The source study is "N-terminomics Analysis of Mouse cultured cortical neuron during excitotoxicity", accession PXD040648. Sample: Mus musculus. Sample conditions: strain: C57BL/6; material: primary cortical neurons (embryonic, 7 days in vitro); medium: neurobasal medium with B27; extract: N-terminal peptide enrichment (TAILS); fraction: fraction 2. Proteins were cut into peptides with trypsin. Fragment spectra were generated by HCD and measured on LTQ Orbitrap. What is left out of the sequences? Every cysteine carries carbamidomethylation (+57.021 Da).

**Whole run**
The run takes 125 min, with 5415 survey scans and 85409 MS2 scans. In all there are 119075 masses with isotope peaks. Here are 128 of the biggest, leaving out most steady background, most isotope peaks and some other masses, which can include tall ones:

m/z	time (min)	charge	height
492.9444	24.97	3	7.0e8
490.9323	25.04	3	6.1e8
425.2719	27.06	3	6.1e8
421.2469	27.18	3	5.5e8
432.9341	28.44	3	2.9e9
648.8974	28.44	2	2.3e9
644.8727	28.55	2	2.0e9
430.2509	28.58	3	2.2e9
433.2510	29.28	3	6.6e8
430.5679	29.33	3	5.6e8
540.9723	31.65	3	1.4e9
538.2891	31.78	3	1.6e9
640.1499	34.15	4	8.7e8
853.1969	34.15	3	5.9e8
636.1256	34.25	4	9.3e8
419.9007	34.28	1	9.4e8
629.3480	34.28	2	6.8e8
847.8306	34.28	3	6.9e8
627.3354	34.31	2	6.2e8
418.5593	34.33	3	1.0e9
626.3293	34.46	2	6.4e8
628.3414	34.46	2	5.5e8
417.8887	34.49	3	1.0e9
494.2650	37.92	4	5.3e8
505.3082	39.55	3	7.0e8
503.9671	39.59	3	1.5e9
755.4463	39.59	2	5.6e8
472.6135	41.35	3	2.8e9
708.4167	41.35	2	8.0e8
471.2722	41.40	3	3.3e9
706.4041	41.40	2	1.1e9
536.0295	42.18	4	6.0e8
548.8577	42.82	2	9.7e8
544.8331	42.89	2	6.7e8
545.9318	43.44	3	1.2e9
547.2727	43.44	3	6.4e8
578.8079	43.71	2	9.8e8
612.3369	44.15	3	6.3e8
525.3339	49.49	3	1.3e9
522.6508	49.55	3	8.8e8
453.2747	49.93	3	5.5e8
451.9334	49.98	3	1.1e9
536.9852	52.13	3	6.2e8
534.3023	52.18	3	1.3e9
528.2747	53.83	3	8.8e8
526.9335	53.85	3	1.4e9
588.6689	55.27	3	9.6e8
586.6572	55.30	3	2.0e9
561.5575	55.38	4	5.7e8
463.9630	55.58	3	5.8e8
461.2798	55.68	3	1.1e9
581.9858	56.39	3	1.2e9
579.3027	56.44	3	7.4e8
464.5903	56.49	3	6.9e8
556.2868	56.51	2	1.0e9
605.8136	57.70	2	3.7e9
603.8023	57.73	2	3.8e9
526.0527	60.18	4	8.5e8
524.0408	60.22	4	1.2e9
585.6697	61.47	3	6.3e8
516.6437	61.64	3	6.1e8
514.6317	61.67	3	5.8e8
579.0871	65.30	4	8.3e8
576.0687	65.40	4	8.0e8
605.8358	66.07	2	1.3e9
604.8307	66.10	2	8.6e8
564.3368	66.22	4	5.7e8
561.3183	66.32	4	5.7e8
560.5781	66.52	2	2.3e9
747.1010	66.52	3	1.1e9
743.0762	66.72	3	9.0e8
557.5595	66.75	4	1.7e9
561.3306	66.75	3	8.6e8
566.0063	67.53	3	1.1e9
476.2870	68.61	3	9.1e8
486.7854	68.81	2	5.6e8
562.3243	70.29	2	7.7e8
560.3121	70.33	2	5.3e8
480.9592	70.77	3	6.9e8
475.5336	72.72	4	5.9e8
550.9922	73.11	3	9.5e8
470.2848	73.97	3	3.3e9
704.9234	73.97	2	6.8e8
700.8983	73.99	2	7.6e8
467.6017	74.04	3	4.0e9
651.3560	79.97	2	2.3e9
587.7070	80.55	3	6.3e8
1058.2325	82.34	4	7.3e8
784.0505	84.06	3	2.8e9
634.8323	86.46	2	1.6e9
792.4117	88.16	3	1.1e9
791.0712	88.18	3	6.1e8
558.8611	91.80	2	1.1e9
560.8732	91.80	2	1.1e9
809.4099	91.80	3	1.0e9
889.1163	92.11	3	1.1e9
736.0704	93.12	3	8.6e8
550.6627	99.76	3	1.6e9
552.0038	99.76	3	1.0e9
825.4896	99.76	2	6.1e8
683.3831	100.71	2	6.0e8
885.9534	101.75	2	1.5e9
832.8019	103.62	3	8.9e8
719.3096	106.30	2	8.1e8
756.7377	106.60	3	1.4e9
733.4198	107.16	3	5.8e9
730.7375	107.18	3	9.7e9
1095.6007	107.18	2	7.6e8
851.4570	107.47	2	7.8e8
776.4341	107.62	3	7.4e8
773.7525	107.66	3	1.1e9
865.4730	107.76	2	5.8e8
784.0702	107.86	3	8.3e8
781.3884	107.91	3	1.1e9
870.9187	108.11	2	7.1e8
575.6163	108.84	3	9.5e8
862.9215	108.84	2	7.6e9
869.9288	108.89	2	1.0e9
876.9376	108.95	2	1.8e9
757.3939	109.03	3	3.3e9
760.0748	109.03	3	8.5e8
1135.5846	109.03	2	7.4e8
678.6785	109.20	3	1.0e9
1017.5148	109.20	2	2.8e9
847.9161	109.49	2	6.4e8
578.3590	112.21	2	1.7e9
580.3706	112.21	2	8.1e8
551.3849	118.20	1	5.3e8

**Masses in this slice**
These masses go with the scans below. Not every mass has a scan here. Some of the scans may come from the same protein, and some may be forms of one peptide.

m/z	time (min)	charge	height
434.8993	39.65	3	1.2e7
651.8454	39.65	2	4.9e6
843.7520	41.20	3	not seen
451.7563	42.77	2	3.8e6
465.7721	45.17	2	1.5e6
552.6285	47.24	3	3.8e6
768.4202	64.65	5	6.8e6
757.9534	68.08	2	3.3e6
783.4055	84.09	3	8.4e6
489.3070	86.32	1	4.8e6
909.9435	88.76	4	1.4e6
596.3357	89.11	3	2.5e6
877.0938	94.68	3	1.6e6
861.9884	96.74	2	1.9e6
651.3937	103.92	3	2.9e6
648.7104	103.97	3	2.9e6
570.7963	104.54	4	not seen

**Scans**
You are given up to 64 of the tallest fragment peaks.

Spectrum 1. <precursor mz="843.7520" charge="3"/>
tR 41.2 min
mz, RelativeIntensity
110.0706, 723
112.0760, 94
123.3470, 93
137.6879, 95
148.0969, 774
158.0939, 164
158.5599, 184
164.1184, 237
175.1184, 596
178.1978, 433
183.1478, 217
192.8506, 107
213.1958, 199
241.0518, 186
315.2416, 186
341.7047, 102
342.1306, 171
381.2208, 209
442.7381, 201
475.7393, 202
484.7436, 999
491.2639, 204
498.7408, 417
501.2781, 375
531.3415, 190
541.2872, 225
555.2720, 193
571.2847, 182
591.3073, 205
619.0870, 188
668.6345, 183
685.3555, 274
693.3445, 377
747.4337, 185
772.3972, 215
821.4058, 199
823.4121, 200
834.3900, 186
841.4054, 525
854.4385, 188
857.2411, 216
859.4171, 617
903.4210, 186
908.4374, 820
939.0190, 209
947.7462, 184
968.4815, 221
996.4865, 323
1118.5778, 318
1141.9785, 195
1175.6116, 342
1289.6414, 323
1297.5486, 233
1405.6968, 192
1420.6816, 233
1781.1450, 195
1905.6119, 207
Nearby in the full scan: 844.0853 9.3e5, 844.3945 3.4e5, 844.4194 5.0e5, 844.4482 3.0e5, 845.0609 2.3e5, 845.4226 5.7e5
Fragment matches: 110.0706 immonium H, 158.0939 y1-17, 175.1184 y1, 491.2639 y4, 498.7408 b9^2, 555.2720 b10^2, 685.3555 b6, 693.3445 y6, 772.3972 b7, 821.4058 y7, 841.4054 b8-18, 859.4171 b8, 908.4374 y8, 968.4815 a9, 996.4865 b9, 1118.5778 y10, 1175.6116 y11, 1289.6414 y12, 1420.6816 y13
Best hit: VQEGK[Dimethyl]DSSHLMNGPISQTTSQTR (confidence 80%); else another sequence or form (confidence 20%)

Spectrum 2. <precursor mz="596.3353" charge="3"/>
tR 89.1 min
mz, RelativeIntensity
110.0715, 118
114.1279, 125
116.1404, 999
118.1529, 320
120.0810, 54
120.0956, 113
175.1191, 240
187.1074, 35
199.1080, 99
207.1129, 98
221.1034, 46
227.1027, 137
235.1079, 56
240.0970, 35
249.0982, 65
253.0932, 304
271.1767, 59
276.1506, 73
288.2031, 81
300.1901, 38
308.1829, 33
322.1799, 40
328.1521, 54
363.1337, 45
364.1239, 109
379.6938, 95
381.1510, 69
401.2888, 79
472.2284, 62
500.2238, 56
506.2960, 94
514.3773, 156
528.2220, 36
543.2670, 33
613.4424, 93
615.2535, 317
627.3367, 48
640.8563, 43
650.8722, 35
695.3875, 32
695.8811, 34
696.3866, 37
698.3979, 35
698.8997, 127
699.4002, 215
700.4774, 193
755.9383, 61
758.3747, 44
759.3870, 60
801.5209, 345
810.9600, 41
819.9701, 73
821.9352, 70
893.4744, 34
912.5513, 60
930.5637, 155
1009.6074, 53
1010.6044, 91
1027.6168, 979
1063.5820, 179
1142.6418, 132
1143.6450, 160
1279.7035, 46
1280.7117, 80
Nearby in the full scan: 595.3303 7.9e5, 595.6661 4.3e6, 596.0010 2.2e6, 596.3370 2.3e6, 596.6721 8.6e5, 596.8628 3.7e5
Fragment matches: 110.0715 immonium H, 118.1529 a1, 120.0810 immonium F, 175.1191 y1, 187.1074 int SV, 199.1080 int PE-28, 207.1129 int SF-28, 227.1027 int PE, 235.1079 int SF, 253.0932 int HD, 271.1767 y2-17, 288.2031 y2, 300.1901 int SVL, 328.1521 int PET, 381.1510 int QHD, 401.2888 y3, 500.2238 int SFQH, 514.3773 y4, 528.2220 int FQHD, 613.4424 y5, 627.3367 int PETSVL, 695.3875 y12-18^2, 700.4774 y6, 801.5209 y7, 912.5513 y8-18, 930.5637 y8, 1009.6074 y9-18, 1027.6168 y9, 1142.6418 y10, 1143.6450 y10 13C, 1279.7035 y11
Best hit: [Dimethyl:2H(4)]-LSFQHDPETSVLILR (confidence 90%)

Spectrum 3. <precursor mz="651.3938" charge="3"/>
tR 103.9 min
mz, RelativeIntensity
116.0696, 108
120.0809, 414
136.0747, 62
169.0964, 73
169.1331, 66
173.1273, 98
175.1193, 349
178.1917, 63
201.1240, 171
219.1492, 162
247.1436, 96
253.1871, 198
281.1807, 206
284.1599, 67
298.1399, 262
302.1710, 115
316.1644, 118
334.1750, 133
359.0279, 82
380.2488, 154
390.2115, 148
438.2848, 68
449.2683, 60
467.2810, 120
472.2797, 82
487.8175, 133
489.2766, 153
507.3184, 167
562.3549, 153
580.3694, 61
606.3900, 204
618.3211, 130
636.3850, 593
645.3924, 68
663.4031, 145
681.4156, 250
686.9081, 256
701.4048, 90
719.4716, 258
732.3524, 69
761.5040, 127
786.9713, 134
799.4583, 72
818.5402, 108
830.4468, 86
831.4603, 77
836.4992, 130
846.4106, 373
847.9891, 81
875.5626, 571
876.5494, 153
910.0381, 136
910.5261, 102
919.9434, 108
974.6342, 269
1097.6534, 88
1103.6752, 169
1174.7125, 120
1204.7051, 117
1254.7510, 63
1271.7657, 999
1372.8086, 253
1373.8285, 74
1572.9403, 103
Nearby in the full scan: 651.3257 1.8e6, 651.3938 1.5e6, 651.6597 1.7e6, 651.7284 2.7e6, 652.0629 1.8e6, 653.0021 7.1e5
Fragment matches: 120.0809 immonium F, 169.0964 int PA, 173.1273 int SI-28, 175.1193 y1, 201.1240 int SI, 219.1492 int FV-28, 247.1436 int FV, 253.1871 a2, 281.1807 b2, 284.1599 int SIT-18, 298.1399 int PAE, 302.1710 int SIT, 316.1644 int FVS-18, 334.1750 int FVS, 380.2488 b3, 438.2848 y8^2, 449.2683 b4-18, 467.2810 b4, 487.8175 y9^2, 507.3184 y4, 562.3549 b5-18, 580.3694 b5, 606.3900 y5, 636.3850 y12^2, 645.3924 p-18^3, 663.4031 b6-18, 681.4156 b6, 686.9081 y13^2, 719.4716 y6, 786.9713 y15^2, 818.5402 y7, 836.4992 y16^2, 875.5626 y8, 910.0381 y17^2, 974.6342 y9, 1103.6752 y10, 1174.7125 y11, 1254.7510 y12-17, 1271.7657 y12, 1372.8086 y13, 1572.9403 y15
Best hit: [Dimethyl:2H(4)]-TFVSITPAEVGVLVGK[Dimethyl:2H(4)]DR (confidence 90%)

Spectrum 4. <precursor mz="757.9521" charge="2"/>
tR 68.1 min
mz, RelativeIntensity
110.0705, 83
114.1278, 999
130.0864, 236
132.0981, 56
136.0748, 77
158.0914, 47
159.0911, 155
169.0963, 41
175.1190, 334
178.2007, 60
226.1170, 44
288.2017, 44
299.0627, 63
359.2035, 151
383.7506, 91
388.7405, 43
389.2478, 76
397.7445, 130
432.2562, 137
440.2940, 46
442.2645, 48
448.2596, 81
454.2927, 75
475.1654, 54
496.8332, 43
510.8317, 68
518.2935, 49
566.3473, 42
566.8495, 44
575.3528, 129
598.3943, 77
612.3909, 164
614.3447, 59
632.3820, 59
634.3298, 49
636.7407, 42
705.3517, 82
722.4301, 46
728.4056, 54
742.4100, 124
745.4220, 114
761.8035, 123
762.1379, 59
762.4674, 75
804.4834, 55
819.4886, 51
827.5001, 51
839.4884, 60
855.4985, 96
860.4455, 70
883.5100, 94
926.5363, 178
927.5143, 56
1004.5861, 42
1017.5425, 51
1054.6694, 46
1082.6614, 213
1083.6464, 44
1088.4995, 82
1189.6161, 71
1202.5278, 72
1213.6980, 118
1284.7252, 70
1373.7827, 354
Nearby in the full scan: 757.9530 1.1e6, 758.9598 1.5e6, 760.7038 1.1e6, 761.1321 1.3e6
Fragment matches: 114.1278 a1, 442.2645 b7^2, 448.2596 y4, 612.3909 b10^2, 632.3820 y6, 1017.5425 y9, 1373.7827 y12
Best hit: [Dimethyl]-ISK[Dimethyl]LEQQLAK[Dimethyl]MAA (confidence 30%); else GAQRLVLTSRSGIR via the M+1 peak (confidence 20%); else another sequence or form (confidence 50%)
More than one peptide fits the precursor and some of the fragments.

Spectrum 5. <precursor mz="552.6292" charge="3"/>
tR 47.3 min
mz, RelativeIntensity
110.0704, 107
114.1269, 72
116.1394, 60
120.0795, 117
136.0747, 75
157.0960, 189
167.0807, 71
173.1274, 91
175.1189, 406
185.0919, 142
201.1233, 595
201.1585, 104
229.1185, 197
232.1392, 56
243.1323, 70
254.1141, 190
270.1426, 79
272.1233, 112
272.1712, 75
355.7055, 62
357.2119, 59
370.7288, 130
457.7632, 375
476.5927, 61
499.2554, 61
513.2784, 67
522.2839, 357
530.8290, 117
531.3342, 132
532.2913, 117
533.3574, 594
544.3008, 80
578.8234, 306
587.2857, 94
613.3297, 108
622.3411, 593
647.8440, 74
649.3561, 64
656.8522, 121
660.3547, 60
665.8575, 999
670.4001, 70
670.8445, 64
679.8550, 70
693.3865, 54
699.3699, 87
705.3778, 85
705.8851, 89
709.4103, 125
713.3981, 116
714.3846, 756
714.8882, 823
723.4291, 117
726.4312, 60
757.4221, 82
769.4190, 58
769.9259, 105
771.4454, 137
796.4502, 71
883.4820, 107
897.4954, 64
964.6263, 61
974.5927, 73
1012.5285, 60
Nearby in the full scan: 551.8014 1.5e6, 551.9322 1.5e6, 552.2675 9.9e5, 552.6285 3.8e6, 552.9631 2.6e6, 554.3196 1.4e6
Fragment matches: 157.0960 int PS-28, 167.0807 int PS-18, 175.1189 y1, 185.0919 int PS, 201.1233 a2, 229.1185 b2, 232.1392 y2, 243.1323 int LE, 254.1141 int PSS-18, 272.1233 int PSS, 370.7288 y7^2, 457.7632 y9^2, 476.5927 y14^3, 513.2784 y10-18^2, 522.2839 y10^2, 578.8234 y11^2, 622.3411 y12^2, 656.8522 y13-18^2, 665.8575 y13^2, 705.3778 y14-18^2, 705.8851 y14-18^2 13C, 714.3846 y14^2, 714.8882 y14^2 13C, 723.4291 y7-17, 897.4954 y9-17
Best hit: VEPSSLESSPGLGR[Dimethyl]GR (confidence 80%); else another sequence or form (confidence 20%)

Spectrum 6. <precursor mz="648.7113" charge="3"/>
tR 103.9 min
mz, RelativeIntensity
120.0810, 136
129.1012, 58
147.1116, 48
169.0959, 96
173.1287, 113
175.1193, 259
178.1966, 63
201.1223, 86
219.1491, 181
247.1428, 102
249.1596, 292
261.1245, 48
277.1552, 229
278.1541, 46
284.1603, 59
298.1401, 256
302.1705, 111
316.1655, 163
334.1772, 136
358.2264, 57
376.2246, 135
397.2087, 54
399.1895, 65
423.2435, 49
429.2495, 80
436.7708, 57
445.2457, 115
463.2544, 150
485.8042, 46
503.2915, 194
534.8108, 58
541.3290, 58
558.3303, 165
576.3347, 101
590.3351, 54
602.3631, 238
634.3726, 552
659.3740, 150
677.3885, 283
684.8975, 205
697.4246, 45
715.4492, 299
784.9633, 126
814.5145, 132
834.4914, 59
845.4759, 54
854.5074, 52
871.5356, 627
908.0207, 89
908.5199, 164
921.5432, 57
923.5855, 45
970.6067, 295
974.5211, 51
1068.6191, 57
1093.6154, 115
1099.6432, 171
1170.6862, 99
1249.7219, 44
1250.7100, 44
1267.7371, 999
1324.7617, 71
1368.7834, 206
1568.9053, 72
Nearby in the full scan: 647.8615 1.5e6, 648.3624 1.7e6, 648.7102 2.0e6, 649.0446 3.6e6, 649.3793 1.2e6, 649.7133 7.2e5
Fragment matches: 120.0810 immonium F, 169.0959 int PA, 173.1287 int SI-28, 175.1193 y1, 201.1223 int SI, 219.1491 int FV-28, 247.1428 int FV, 249.1596 a2, 277.1552 b2, 284.1603 int SIT-18, 298.1401 int PAE, 302.1705 int SIT, 316.1655 int FVS-18, 334.1772 int FVS, 358.2264 y6^2, 376.2246 b3, 397.2087 int PAEV, 399.1895 int TPAE, 429.2495 y3-17, 445.2457 b4-18, 463.2544 b4, 485.8042 y9^2, 503.2915 y4, 541.3290 y10-18^2, 558.3303 b5-18, 576.3347 b5, 602.3631 y5, 634.3726 y12^2, 659.3740 b6-18, 677.3885 b6, 684.8975 y13^2, 715.4492 y6, 784.9633 y15^2, 814.5145 y7, 834.4914 y16^2, 845.4759 b8, 854.5074 y8-17, 871.5356 y8, 908.0207 y17^2, 908.5199 y17^2 13C, 970.6067 y9, 974.5211 b9, 1099.6432 y10, 1170.6862 y11, 1249.7219 y12-18, 1250.7100 y12-17, 1267.7371 y12, 1324.7617 b13-18, 1368.7834 y13, 1568.9053 y15
Best hit: [Dimethyl]-TFVSITPAEVGVLVGK[Dimethyl]DR (confidence 90%)

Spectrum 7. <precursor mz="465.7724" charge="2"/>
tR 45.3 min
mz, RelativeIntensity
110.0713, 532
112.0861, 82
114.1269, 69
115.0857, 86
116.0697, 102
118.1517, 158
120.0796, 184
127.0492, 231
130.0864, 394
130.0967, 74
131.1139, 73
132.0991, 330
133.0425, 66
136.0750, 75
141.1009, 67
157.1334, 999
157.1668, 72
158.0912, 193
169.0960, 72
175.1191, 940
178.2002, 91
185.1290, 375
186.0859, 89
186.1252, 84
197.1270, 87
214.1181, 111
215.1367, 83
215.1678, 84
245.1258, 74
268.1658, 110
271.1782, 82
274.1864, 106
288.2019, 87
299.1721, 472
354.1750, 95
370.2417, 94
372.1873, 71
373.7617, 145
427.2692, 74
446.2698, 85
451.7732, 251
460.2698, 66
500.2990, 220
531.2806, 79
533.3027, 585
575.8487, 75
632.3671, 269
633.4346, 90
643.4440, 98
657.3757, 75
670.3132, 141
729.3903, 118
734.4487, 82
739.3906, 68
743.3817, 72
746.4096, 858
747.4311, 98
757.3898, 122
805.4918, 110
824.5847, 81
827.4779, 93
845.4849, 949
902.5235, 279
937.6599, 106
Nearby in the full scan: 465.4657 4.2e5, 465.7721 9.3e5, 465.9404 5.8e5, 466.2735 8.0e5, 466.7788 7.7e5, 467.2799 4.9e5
Fragment matches: 112.0861 immonium R-17, 157.1334 a2, 158.0912 y1-17, 175.1191 y1, 185.1290 b2, 186.1252 int VN-28, 214.1181 int VN, 245.1258 y2-17, 271.1782 a3, 299.1721 b3, 372.1873 int NVSA, 446.2698 y4, 533.3027 y5, 632.3671 y6, 729.3903 y7-17, 739.3906 b8-17, 746.4096 y7, 827.4779 y8-18, 845.4849 y8
Best hit: [Dimethyl]-GVNVSALSR (confidence 90%)

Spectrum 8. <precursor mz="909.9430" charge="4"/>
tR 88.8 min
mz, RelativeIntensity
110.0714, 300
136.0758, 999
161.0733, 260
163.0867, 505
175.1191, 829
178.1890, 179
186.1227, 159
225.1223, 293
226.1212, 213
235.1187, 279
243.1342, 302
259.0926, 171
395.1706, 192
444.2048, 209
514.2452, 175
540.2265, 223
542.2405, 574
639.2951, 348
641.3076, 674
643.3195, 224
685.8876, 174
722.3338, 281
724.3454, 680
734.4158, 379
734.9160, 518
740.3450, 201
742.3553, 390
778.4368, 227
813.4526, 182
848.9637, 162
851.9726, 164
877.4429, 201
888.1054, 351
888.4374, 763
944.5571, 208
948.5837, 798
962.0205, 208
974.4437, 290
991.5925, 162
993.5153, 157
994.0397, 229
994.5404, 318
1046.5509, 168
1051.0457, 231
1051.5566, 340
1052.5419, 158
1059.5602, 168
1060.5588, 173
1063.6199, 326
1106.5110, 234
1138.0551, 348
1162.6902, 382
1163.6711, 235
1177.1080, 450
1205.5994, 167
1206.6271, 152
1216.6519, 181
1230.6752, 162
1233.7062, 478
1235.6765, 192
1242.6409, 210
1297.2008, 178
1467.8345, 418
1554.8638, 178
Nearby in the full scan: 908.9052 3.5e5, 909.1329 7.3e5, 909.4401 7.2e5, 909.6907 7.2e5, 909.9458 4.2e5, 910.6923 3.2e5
Fragment matches: 110.0714 immonium H, 136.0758 immonium Y, 175.1191 y1, 643.3195 b5, 685.8876 y12^2, 734.4158 y13^2, 734.9160 y13^2 13C, 813.4526 y15^2, 848.9637 y16^2, 948.5837 y8, 993.5153 y19^2, 1051.0457 y20^2, 1051.5566 y20^2 13C, 1063.6199 y9, 1162.6902 y10, 1233.7062 y11, 1467.8345 y13, 1554.8638 y14
Best hit: [Dimethyl:2H(4)]-CFGFVTYSNVEEADAAM[Oxidation]AASPHAVDGNTVELK[Dimethyl:2H(4)]R (confidence 40%); else another sequence or form (confidence 60%)

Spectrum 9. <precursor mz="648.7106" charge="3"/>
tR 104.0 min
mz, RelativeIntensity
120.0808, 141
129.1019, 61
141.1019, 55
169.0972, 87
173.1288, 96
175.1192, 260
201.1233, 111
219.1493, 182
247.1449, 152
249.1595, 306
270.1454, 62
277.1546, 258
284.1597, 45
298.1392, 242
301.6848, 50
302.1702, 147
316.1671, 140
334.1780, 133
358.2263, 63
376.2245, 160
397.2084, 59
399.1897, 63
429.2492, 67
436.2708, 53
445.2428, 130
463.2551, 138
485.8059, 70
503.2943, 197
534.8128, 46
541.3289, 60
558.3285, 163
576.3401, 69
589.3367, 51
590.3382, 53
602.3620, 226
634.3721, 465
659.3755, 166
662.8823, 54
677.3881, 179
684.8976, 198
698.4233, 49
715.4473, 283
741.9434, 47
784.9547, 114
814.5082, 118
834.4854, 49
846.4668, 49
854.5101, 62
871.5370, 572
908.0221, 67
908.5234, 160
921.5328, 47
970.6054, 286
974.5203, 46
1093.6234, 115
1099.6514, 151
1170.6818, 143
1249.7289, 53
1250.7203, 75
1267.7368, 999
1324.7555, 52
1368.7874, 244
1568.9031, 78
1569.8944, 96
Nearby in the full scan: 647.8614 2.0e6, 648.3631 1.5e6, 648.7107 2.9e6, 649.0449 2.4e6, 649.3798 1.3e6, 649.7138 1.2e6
The same precursor as scan 6 and at about the same time. The peaks in common include scan 6's y12, y12^2, y13, y13^2, y15, y15^2, y16^2 and y17^2.
Fragment matches: 120.0808 immonium F, 141.1019 int PA-28, 169.0972 int PA, 173.1288 int SI-28, 175.1192 y1, 201.1233 int SI, 219.1493 int FV-28, 247.1449 int FV, 249.1595 a2, 270.1454 int TPA, 277.1546 b2, 284.1597 int SIT-18, 298.1392 int PAE, 301.6848 y5^2, 302.1702 int SIT, 316.1671 int FVS-18, 334.1780 int FVS, 358.2263 y6^2, 376.2245 b3, 397.2084 int PAEV, 399.1897 int TPAE, 429.2492 y3-17, 436.2708 y8^2, 445.2428 b4-18, 463.2551 b4, 485.8059 y9^2, 503.2943 y4, 558.3285 b5-18, 576.3401 b5, 602.3620 y5, 634.3721 y12^2, 659.3755 b6-18, 677.3881 b6, 684.8976 y13^2, 698.4233 y6-17, 715.4473 y6, 784.9547 y15^2, 814.5082 y7, 834.4854 y16^2, 854.5101 y8-17, 871.5370 y8, 908.0221 y17^2, 970.6054 y9, 974.5203 b9, 1099.6514 y10, 1170.6818 y11, 1249.7289 y12-18, 1250.7203 y12-17, 1267.7368 y12, 1324.7555 b13-18, 1368.7874 y13, 1568.9031 y15, 1569.8944 y15 13C
Best hit: [Dimethyl]-TFVSITPAEVGVLVGK[Dimethyl]DR (confidence 90%)

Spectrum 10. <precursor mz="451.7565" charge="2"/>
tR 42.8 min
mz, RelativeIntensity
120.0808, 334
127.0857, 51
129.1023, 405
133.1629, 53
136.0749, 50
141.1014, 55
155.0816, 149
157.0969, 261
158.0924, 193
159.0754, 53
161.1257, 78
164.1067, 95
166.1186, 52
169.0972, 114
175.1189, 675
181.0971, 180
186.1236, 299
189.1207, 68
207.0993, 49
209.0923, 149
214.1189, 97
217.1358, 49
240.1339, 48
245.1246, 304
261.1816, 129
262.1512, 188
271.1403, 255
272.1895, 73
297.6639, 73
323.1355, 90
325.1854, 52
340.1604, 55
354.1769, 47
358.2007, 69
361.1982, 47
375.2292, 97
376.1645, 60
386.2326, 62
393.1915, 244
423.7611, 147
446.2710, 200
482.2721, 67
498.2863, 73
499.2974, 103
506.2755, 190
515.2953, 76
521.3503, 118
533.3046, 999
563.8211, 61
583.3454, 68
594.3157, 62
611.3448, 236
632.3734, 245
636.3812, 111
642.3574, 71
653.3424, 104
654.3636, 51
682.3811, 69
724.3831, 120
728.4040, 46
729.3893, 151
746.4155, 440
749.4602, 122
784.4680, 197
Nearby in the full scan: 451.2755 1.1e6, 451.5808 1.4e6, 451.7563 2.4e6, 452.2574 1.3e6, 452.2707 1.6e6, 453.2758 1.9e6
Against scan 7, the neutral mass is about 28.03 Da lighter. Shared peaks include scan 7's y1, y4, y5, y6 and y7. Moved by the same mass: scan 7's b2 to 157.0969, b3 to 271.1403.
Fragment matches: 129.1023 a2, 157.0969 b2, 158.0924 y1-17, 159.0754 int SA, 175.1189 y1, 186.1236 int VN-28, 214.1189 int VN, 245.1246 y2-17, 262.1512 y2, 271.1403 b3, 446.2710 y4, 515.2953 y5-18, 533.3046 y5, 632.3734 y6, 729.3893 y7-17, 746.4155 y7
Best hit: GVNVSALSR (confidence 99%)

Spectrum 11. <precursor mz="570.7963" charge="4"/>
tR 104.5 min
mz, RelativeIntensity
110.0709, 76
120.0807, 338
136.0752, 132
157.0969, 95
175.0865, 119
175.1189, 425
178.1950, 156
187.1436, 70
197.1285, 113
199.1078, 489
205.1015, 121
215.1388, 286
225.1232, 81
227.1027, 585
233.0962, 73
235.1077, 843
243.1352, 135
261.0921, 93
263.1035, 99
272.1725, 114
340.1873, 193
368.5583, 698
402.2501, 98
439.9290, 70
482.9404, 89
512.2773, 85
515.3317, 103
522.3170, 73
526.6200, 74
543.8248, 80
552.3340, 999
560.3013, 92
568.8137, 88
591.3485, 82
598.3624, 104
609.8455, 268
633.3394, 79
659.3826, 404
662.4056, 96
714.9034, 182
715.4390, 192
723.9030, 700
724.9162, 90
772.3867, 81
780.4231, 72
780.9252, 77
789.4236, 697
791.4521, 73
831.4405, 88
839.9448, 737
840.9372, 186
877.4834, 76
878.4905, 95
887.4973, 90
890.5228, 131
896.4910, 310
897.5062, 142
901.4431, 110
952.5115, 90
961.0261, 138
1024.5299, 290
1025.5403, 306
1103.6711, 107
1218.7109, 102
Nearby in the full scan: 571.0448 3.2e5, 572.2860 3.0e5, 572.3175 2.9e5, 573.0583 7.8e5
Fragment matches: 120.0807 immonium F, 175.1189 y1, 187.1436 int LT-28, 197.1285 int LT-18, 199.1078 int PE-28, 205.1015 int TM-28, 215.1388 int LT, 225.1232 int EL-18, 227.1027 int PE, 233.0962 int TM, 235.1077 a2, 243.1352 int EL, 261.0921 int ME, 263.1035 b2, 340.1873 int PEL, 368.5583 y9^3, 439.9290 y11^3, 482.9404 y12^3, 526.6200 y13^3, 543.8248 y9-17^2, 552.3340 y9^2, 560.3013 y14^3, 609.8455 y10^2, 659.3826 y11^2, 662.4056 y5, 714.9034 y12-18^2, 723.9030 y12^2, 780.4231 y13-18^2, 780.9252 y13-17^2, 789.4236 y13^2, 791.4521 y6, 831.4405 y14-17^2, 839.9448 y14^2, 887.4973 y15-18^2, 890.5228 y7, 896.4910 y15^2, 901.4431 b16-17^2, 952.5115 y16-17^2, 961.0261 y16^2, 1103.6711 y9, 1218.7109 y10
Best hit: DFPELTMEVDGK[Dimethyl]VESIMK[Dimethyl]R (confidence 90%)

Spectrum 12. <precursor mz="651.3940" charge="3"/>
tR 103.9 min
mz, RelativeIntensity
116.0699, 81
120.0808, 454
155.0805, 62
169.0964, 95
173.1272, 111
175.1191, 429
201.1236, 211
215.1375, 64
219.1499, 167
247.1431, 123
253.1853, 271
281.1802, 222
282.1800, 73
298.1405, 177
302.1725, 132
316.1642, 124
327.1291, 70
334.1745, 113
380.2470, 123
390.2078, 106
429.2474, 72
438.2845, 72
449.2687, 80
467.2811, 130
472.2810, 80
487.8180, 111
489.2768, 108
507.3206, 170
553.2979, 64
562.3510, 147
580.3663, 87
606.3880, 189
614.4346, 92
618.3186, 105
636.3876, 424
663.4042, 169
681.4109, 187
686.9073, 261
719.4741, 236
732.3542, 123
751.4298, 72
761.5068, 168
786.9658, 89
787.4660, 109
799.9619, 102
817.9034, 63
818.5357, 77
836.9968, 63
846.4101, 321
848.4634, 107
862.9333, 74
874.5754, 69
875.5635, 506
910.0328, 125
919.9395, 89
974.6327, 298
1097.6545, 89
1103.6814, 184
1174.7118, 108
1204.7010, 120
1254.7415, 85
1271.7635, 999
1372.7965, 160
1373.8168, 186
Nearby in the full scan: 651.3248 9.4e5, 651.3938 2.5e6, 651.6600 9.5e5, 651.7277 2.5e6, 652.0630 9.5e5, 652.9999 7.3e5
The same precursor as scan 3 and at about the same time. Shared peaks include that scan's y10, y11, y12, y12^2, y13, y13^2, y15^2 and y17^2.
Fragment matches: 120.0808 immonium F, 169.0964 int PA, 173.1272 int SI-28, 175.1191 y1, 201.1236 int SI, 215.1375 int IT, 219.1499 int FV-28, 247.1431 int FV, 253.1853 a2, 281.1802 b2, 298.1405 int PAE, 302.1725 int SIT, 316.1642 int FVS-18, 334.1745 int FVS, 380.2470 b3, 438.2845 y8^2, 449.2687 b4-18, 467.2811 b4, 487.8180 y9^2, 507.3206 y4, 553.2979 int PAEVGV, 562.3510 b5-18, 580.3663 b5, 606.3880 y5, 636.3876 y12^2, 663.4042 b6-18, 681.4109 b6, 686.9073 y13^2, 719.4741 y6, 786.9658 y15^2, 787.4660 y15^2 13C, 818.5357 y7, 875.5635 y8, 910.0328 y17^2, 974.6327 y9, 1103.6814 y10, 1174.7118 y11, 1254.7415 y12-17, 1271.7635 y12, 1372.7965 y13
Best hit: [Dimethyl:2H(4)]-TFVSITPAEVGVLVGK[Dimethyl:2H(4)]DR (confidence 90%)

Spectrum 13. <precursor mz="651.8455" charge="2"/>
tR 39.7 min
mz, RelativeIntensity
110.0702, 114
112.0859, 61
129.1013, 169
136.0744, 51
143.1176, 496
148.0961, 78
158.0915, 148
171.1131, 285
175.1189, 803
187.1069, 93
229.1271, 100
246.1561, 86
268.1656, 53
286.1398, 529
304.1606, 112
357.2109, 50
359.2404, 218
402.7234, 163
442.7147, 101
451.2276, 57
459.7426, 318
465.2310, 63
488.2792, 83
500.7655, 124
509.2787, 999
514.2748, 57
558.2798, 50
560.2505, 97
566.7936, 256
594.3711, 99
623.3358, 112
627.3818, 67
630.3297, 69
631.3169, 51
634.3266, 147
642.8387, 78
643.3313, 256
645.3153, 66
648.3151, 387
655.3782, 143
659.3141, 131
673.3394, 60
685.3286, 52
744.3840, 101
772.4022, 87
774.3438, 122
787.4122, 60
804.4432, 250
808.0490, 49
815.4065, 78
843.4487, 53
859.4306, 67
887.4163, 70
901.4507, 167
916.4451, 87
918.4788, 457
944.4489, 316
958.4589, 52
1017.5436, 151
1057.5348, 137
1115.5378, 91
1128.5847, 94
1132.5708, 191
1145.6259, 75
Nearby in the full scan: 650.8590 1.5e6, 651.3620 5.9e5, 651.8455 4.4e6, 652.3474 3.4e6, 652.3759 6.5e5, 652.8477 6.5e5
Fragment matches: 112.0859 immonium R-17, 143.1176 a2, 158.0915 y1-17, 171.1131 b2, 175.1189 y1, 229.1271 y2-17, 246.1561 y2, 286.1398 b3, 359.2404 y3, 402.7234 y6^2, 451.2276 y7-17^2, 459.7426 y7^2, 488.2792 y4, 500.7655 y8-17^2, 509.2787 y8^2, 558.2798 y9-17^2, 560.2505 int NK[Dimethyl]CE, 566.7936 y9^2, 623.3358 y10^2, 627.3818 a6, 642.8387 p-18^2, 643.3313 p-17^2, 648.3151 y5, 655.3782 b6, 787.4122 y6-17, 804.4432 y6, 815.4065 b7, 901.4507 y7-17, 918.4788 y7, 944.4489 b8, 1017.5436 y8, 1057.5348 b9, 1115.5378 y9-17, 1128.5847 b10, 1132.5708 y9
Best hit: GLDVNK[Dimethyl]CEIAR (confidence 90%)

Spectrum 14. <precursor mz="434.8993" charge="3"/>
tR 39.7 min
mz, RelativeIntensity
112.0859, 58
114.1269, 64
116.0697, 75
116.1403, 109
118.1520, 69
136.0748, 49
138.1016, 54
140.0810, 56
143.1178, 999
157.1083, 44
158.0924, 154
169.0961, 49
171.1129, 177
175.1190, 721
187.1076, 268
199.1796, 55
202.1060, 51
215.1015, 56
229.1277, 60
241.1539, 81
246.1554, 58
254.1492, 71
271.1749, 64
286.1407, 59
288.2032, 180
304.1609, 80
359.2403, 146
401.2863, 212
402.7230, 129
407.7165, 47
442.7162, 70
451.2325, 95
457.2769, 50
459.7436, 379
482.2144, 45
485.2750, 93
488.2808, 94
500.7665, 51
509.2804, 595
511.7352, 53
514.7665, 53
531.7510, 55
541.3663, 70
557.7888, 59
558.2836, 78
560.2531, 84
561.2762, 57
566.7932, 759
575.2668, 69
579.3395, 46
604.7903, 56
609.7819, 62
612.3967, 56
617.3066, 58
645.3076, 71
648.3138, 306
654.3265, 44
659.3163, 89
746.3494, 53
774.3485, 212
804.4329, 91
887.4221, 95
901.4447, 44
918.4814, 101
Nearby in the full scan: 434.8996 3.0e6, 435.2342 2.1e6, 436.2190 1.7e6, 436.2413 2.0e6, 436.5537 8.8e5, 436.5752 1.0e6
The same neutral mass as scan 13, in a different charge state and at about the same time. The peaks in common include scan 13's y4, y5, y6, y6^2, y7, y7^2, y8^2 and y9^2.
Fragment matches: 112.0859 immonium R-17, 143.1178 a2, 157.1083 y1-18, 158.0924 y1-17, 171.1129 b2, 175.1190 y1, 187.1076 int DV-28, 215.1015 int DV, 229.1277 y2-17, 246.1554 y2, 271.1749 int NK[Dimethyl], 286.1407 b3, 359.2403 y3, 402.7230 y6^2, 451.2325 y7-17^2, 459.7436 y7^2, 485.2750 int DVNK[Dimethyl], 488.2808 y4, 500.7665 y8-17^2, 509.2804 y8^2, 557.7888 y9-18^2, 558.2836 y9-17^2, 560.2531 int NK[Dimethyl]CE, 566.7932 y9^2, 648.3138 y5, 804.4329 y6, 918.4814 y7
Best hit: GLDVNK[Dimethyl]CEIAR (confidence 90%)

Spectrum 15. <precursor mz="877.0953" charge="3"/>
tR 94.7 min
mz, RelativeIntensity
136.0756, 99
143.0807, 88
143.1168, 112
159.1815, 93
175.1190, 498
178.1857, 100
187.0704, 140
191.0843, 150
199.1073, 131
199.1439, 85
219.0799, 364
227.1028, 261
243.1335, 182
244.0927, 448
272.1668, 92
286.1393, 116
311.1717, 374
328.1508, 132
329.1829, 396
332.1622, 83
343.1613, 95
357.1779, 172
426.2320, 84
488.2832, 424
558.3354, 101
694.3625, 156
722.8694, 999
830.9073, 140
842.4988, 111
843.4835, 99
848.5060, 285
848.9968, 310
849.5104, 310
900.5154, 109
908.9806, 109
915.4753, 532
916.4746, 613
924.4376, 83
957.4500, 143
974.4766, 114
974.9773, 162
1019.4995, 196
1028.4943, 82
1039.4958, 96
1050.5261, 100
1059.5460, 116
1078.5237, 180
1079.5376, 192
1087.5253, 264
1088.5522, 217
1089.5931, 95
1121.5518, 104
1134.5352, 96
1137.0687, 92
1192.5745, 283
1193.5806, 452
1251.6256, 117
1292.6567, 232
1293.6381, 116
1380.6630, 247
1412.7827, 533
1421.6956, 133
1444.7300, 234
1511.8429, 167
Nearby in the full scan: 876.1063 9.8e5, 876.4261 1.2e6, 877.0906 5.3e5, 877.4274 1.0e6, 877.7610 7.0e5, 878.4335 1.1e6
Fragment matches: 175.1190 y1, 187.0704 b2, 244.0927 b3, 286.1393 int DGI, 328.1508 int PET, 329.1829 a4, 357.1779 b4, 488.2832 y4, 694.3625 y12^2, 722.8694 y13^2, 830.9073 y15^2, 974.4766 y17^2, 974.9773 y17^2 13C, 1019.4995 y9, 1078.5237 y19-18^2, 1087.5253 y19^2, 1134.5352 y10, 1137.0687 y20^2, 1193.5806 y21^2, 1444.7300 y13
Best hit: ADGIVPETWTDGPK[Dimethyl]DTSVEDALER (confidence 85%); else another sequence or form (confidence 15%)

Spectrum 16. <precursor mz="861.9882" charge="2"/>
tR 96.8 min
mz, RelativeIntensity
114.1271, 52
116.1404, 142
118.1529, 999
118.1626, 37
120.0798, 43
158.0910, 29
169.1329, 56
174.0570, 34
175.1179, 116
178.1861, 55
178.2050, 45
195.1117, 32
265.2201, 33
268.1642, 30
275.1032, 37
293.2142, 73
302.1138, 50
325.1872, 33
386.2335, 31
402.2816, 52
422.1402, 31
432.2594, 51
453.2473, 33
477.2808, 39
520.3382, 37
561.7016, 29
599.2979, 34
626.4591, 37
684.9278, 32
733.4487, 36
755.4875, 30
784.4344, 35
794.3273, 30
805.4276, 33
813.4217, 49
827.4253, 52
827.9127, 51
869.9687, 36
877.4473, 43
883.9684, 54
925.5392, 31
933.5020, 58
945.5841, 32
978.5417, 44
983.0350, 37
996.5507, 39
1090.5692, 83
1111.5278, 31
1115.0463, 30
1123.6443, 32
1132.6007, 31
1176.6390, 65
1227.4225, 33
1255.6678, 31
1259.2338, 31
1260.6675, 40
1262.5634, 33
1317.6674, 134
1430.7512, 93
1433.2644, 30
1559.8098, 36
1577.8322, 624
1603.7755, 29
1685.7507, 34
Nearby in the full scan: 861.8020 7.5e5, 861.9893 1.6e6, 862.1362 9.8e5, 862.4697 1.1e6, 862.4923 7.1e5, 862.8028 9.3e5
Fragment matches: 118.1529 a1, 120.0798 immonium F, 158.0910 y1-17, 175.1179 y1, 265.2201 a2, 293.2142 b2, 432.2594 y4, 520.3382 b5, 877.4473 y8, 1090.5692 y10, 1260.6675 y12, 1317.6674 y13, 1430.7512 y14, 1559.8098 y15-18, 1577.8322 y15
Best hit: [Dimethyl:2H(4)]-LFIGGLNVQTSESGLR (confidence 90%)

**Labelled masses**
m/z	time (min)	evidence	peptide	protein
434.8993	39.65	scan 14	GLDVNK[Dimethyl]CEIAR	Coro1c
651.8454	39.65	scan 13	GLDVNK[Dimethyl]CEIAR	Coro1c
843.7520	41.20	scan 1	VQEGK[Dimethyl]DSSHLMNGPISQTTSQTR (uncertain)	Larp4b, if the peptide is right
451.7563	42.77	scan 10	GVNVSALSR	Atp6v1a
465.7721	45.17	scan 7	[Dimethyl]-GVNVSALSR	Atp6v1a
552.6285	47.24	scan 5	VEPSSLESSPGLGR[Dimethyl]GR (uncertain)	Larp4b, if the peptide is right
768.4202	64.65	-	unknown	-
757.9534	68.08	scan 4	[Dimethyl]-ISK[Dimethyl]LEQQLAK[Dimethyl]MAA (only a guess)	Coro1c, if the peptide is right
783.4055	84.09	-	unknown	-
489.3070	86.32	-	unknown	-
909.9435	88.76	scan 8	[Dimethyl:2H(4)]-CFGFVTYSNVEEADAAM[Oxidation]AASPHAVDGNTVELK[Dimethyl:2H(4)]R (only a guess)	Hnrnpa0, if the peptide is right
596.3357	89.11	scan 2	[Dimethyl:2H(4)]-LSFQHDPETSVLILR	Ganab
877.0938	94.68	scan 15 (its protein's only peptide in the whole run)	ADGIVPETWTDGPK[Dimethyl]DTSVEDALER	Mrpl24 (rests on one peptide)
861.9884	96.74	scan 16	[Dimethyl:2H(4)]-LFIGGLNVQTSESGLR	Hnrnpa0
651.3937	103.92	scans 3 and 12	[Dimethyl:2H(4)]-TFVSITPAEVGVLVGK[Dimethyl:2H(4)]DR	Pfn1
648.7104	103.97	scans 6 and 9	[Dimethyl]-TFVSITPAEVGVLVGK[Dimethyl]DR	Pfn1
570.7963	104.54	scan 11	DFPELTMEVDGK[Dimethyl]VESIMK[Dimethyl]R	Atp6v1a

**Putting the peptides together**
- Scans 7, 10 and 11: 2 peptides of V-type proton ATPase catalytic subunit A (Atp6v1a, P50516). These scans cover residues 121-129 and 290-308 of its 617 residues.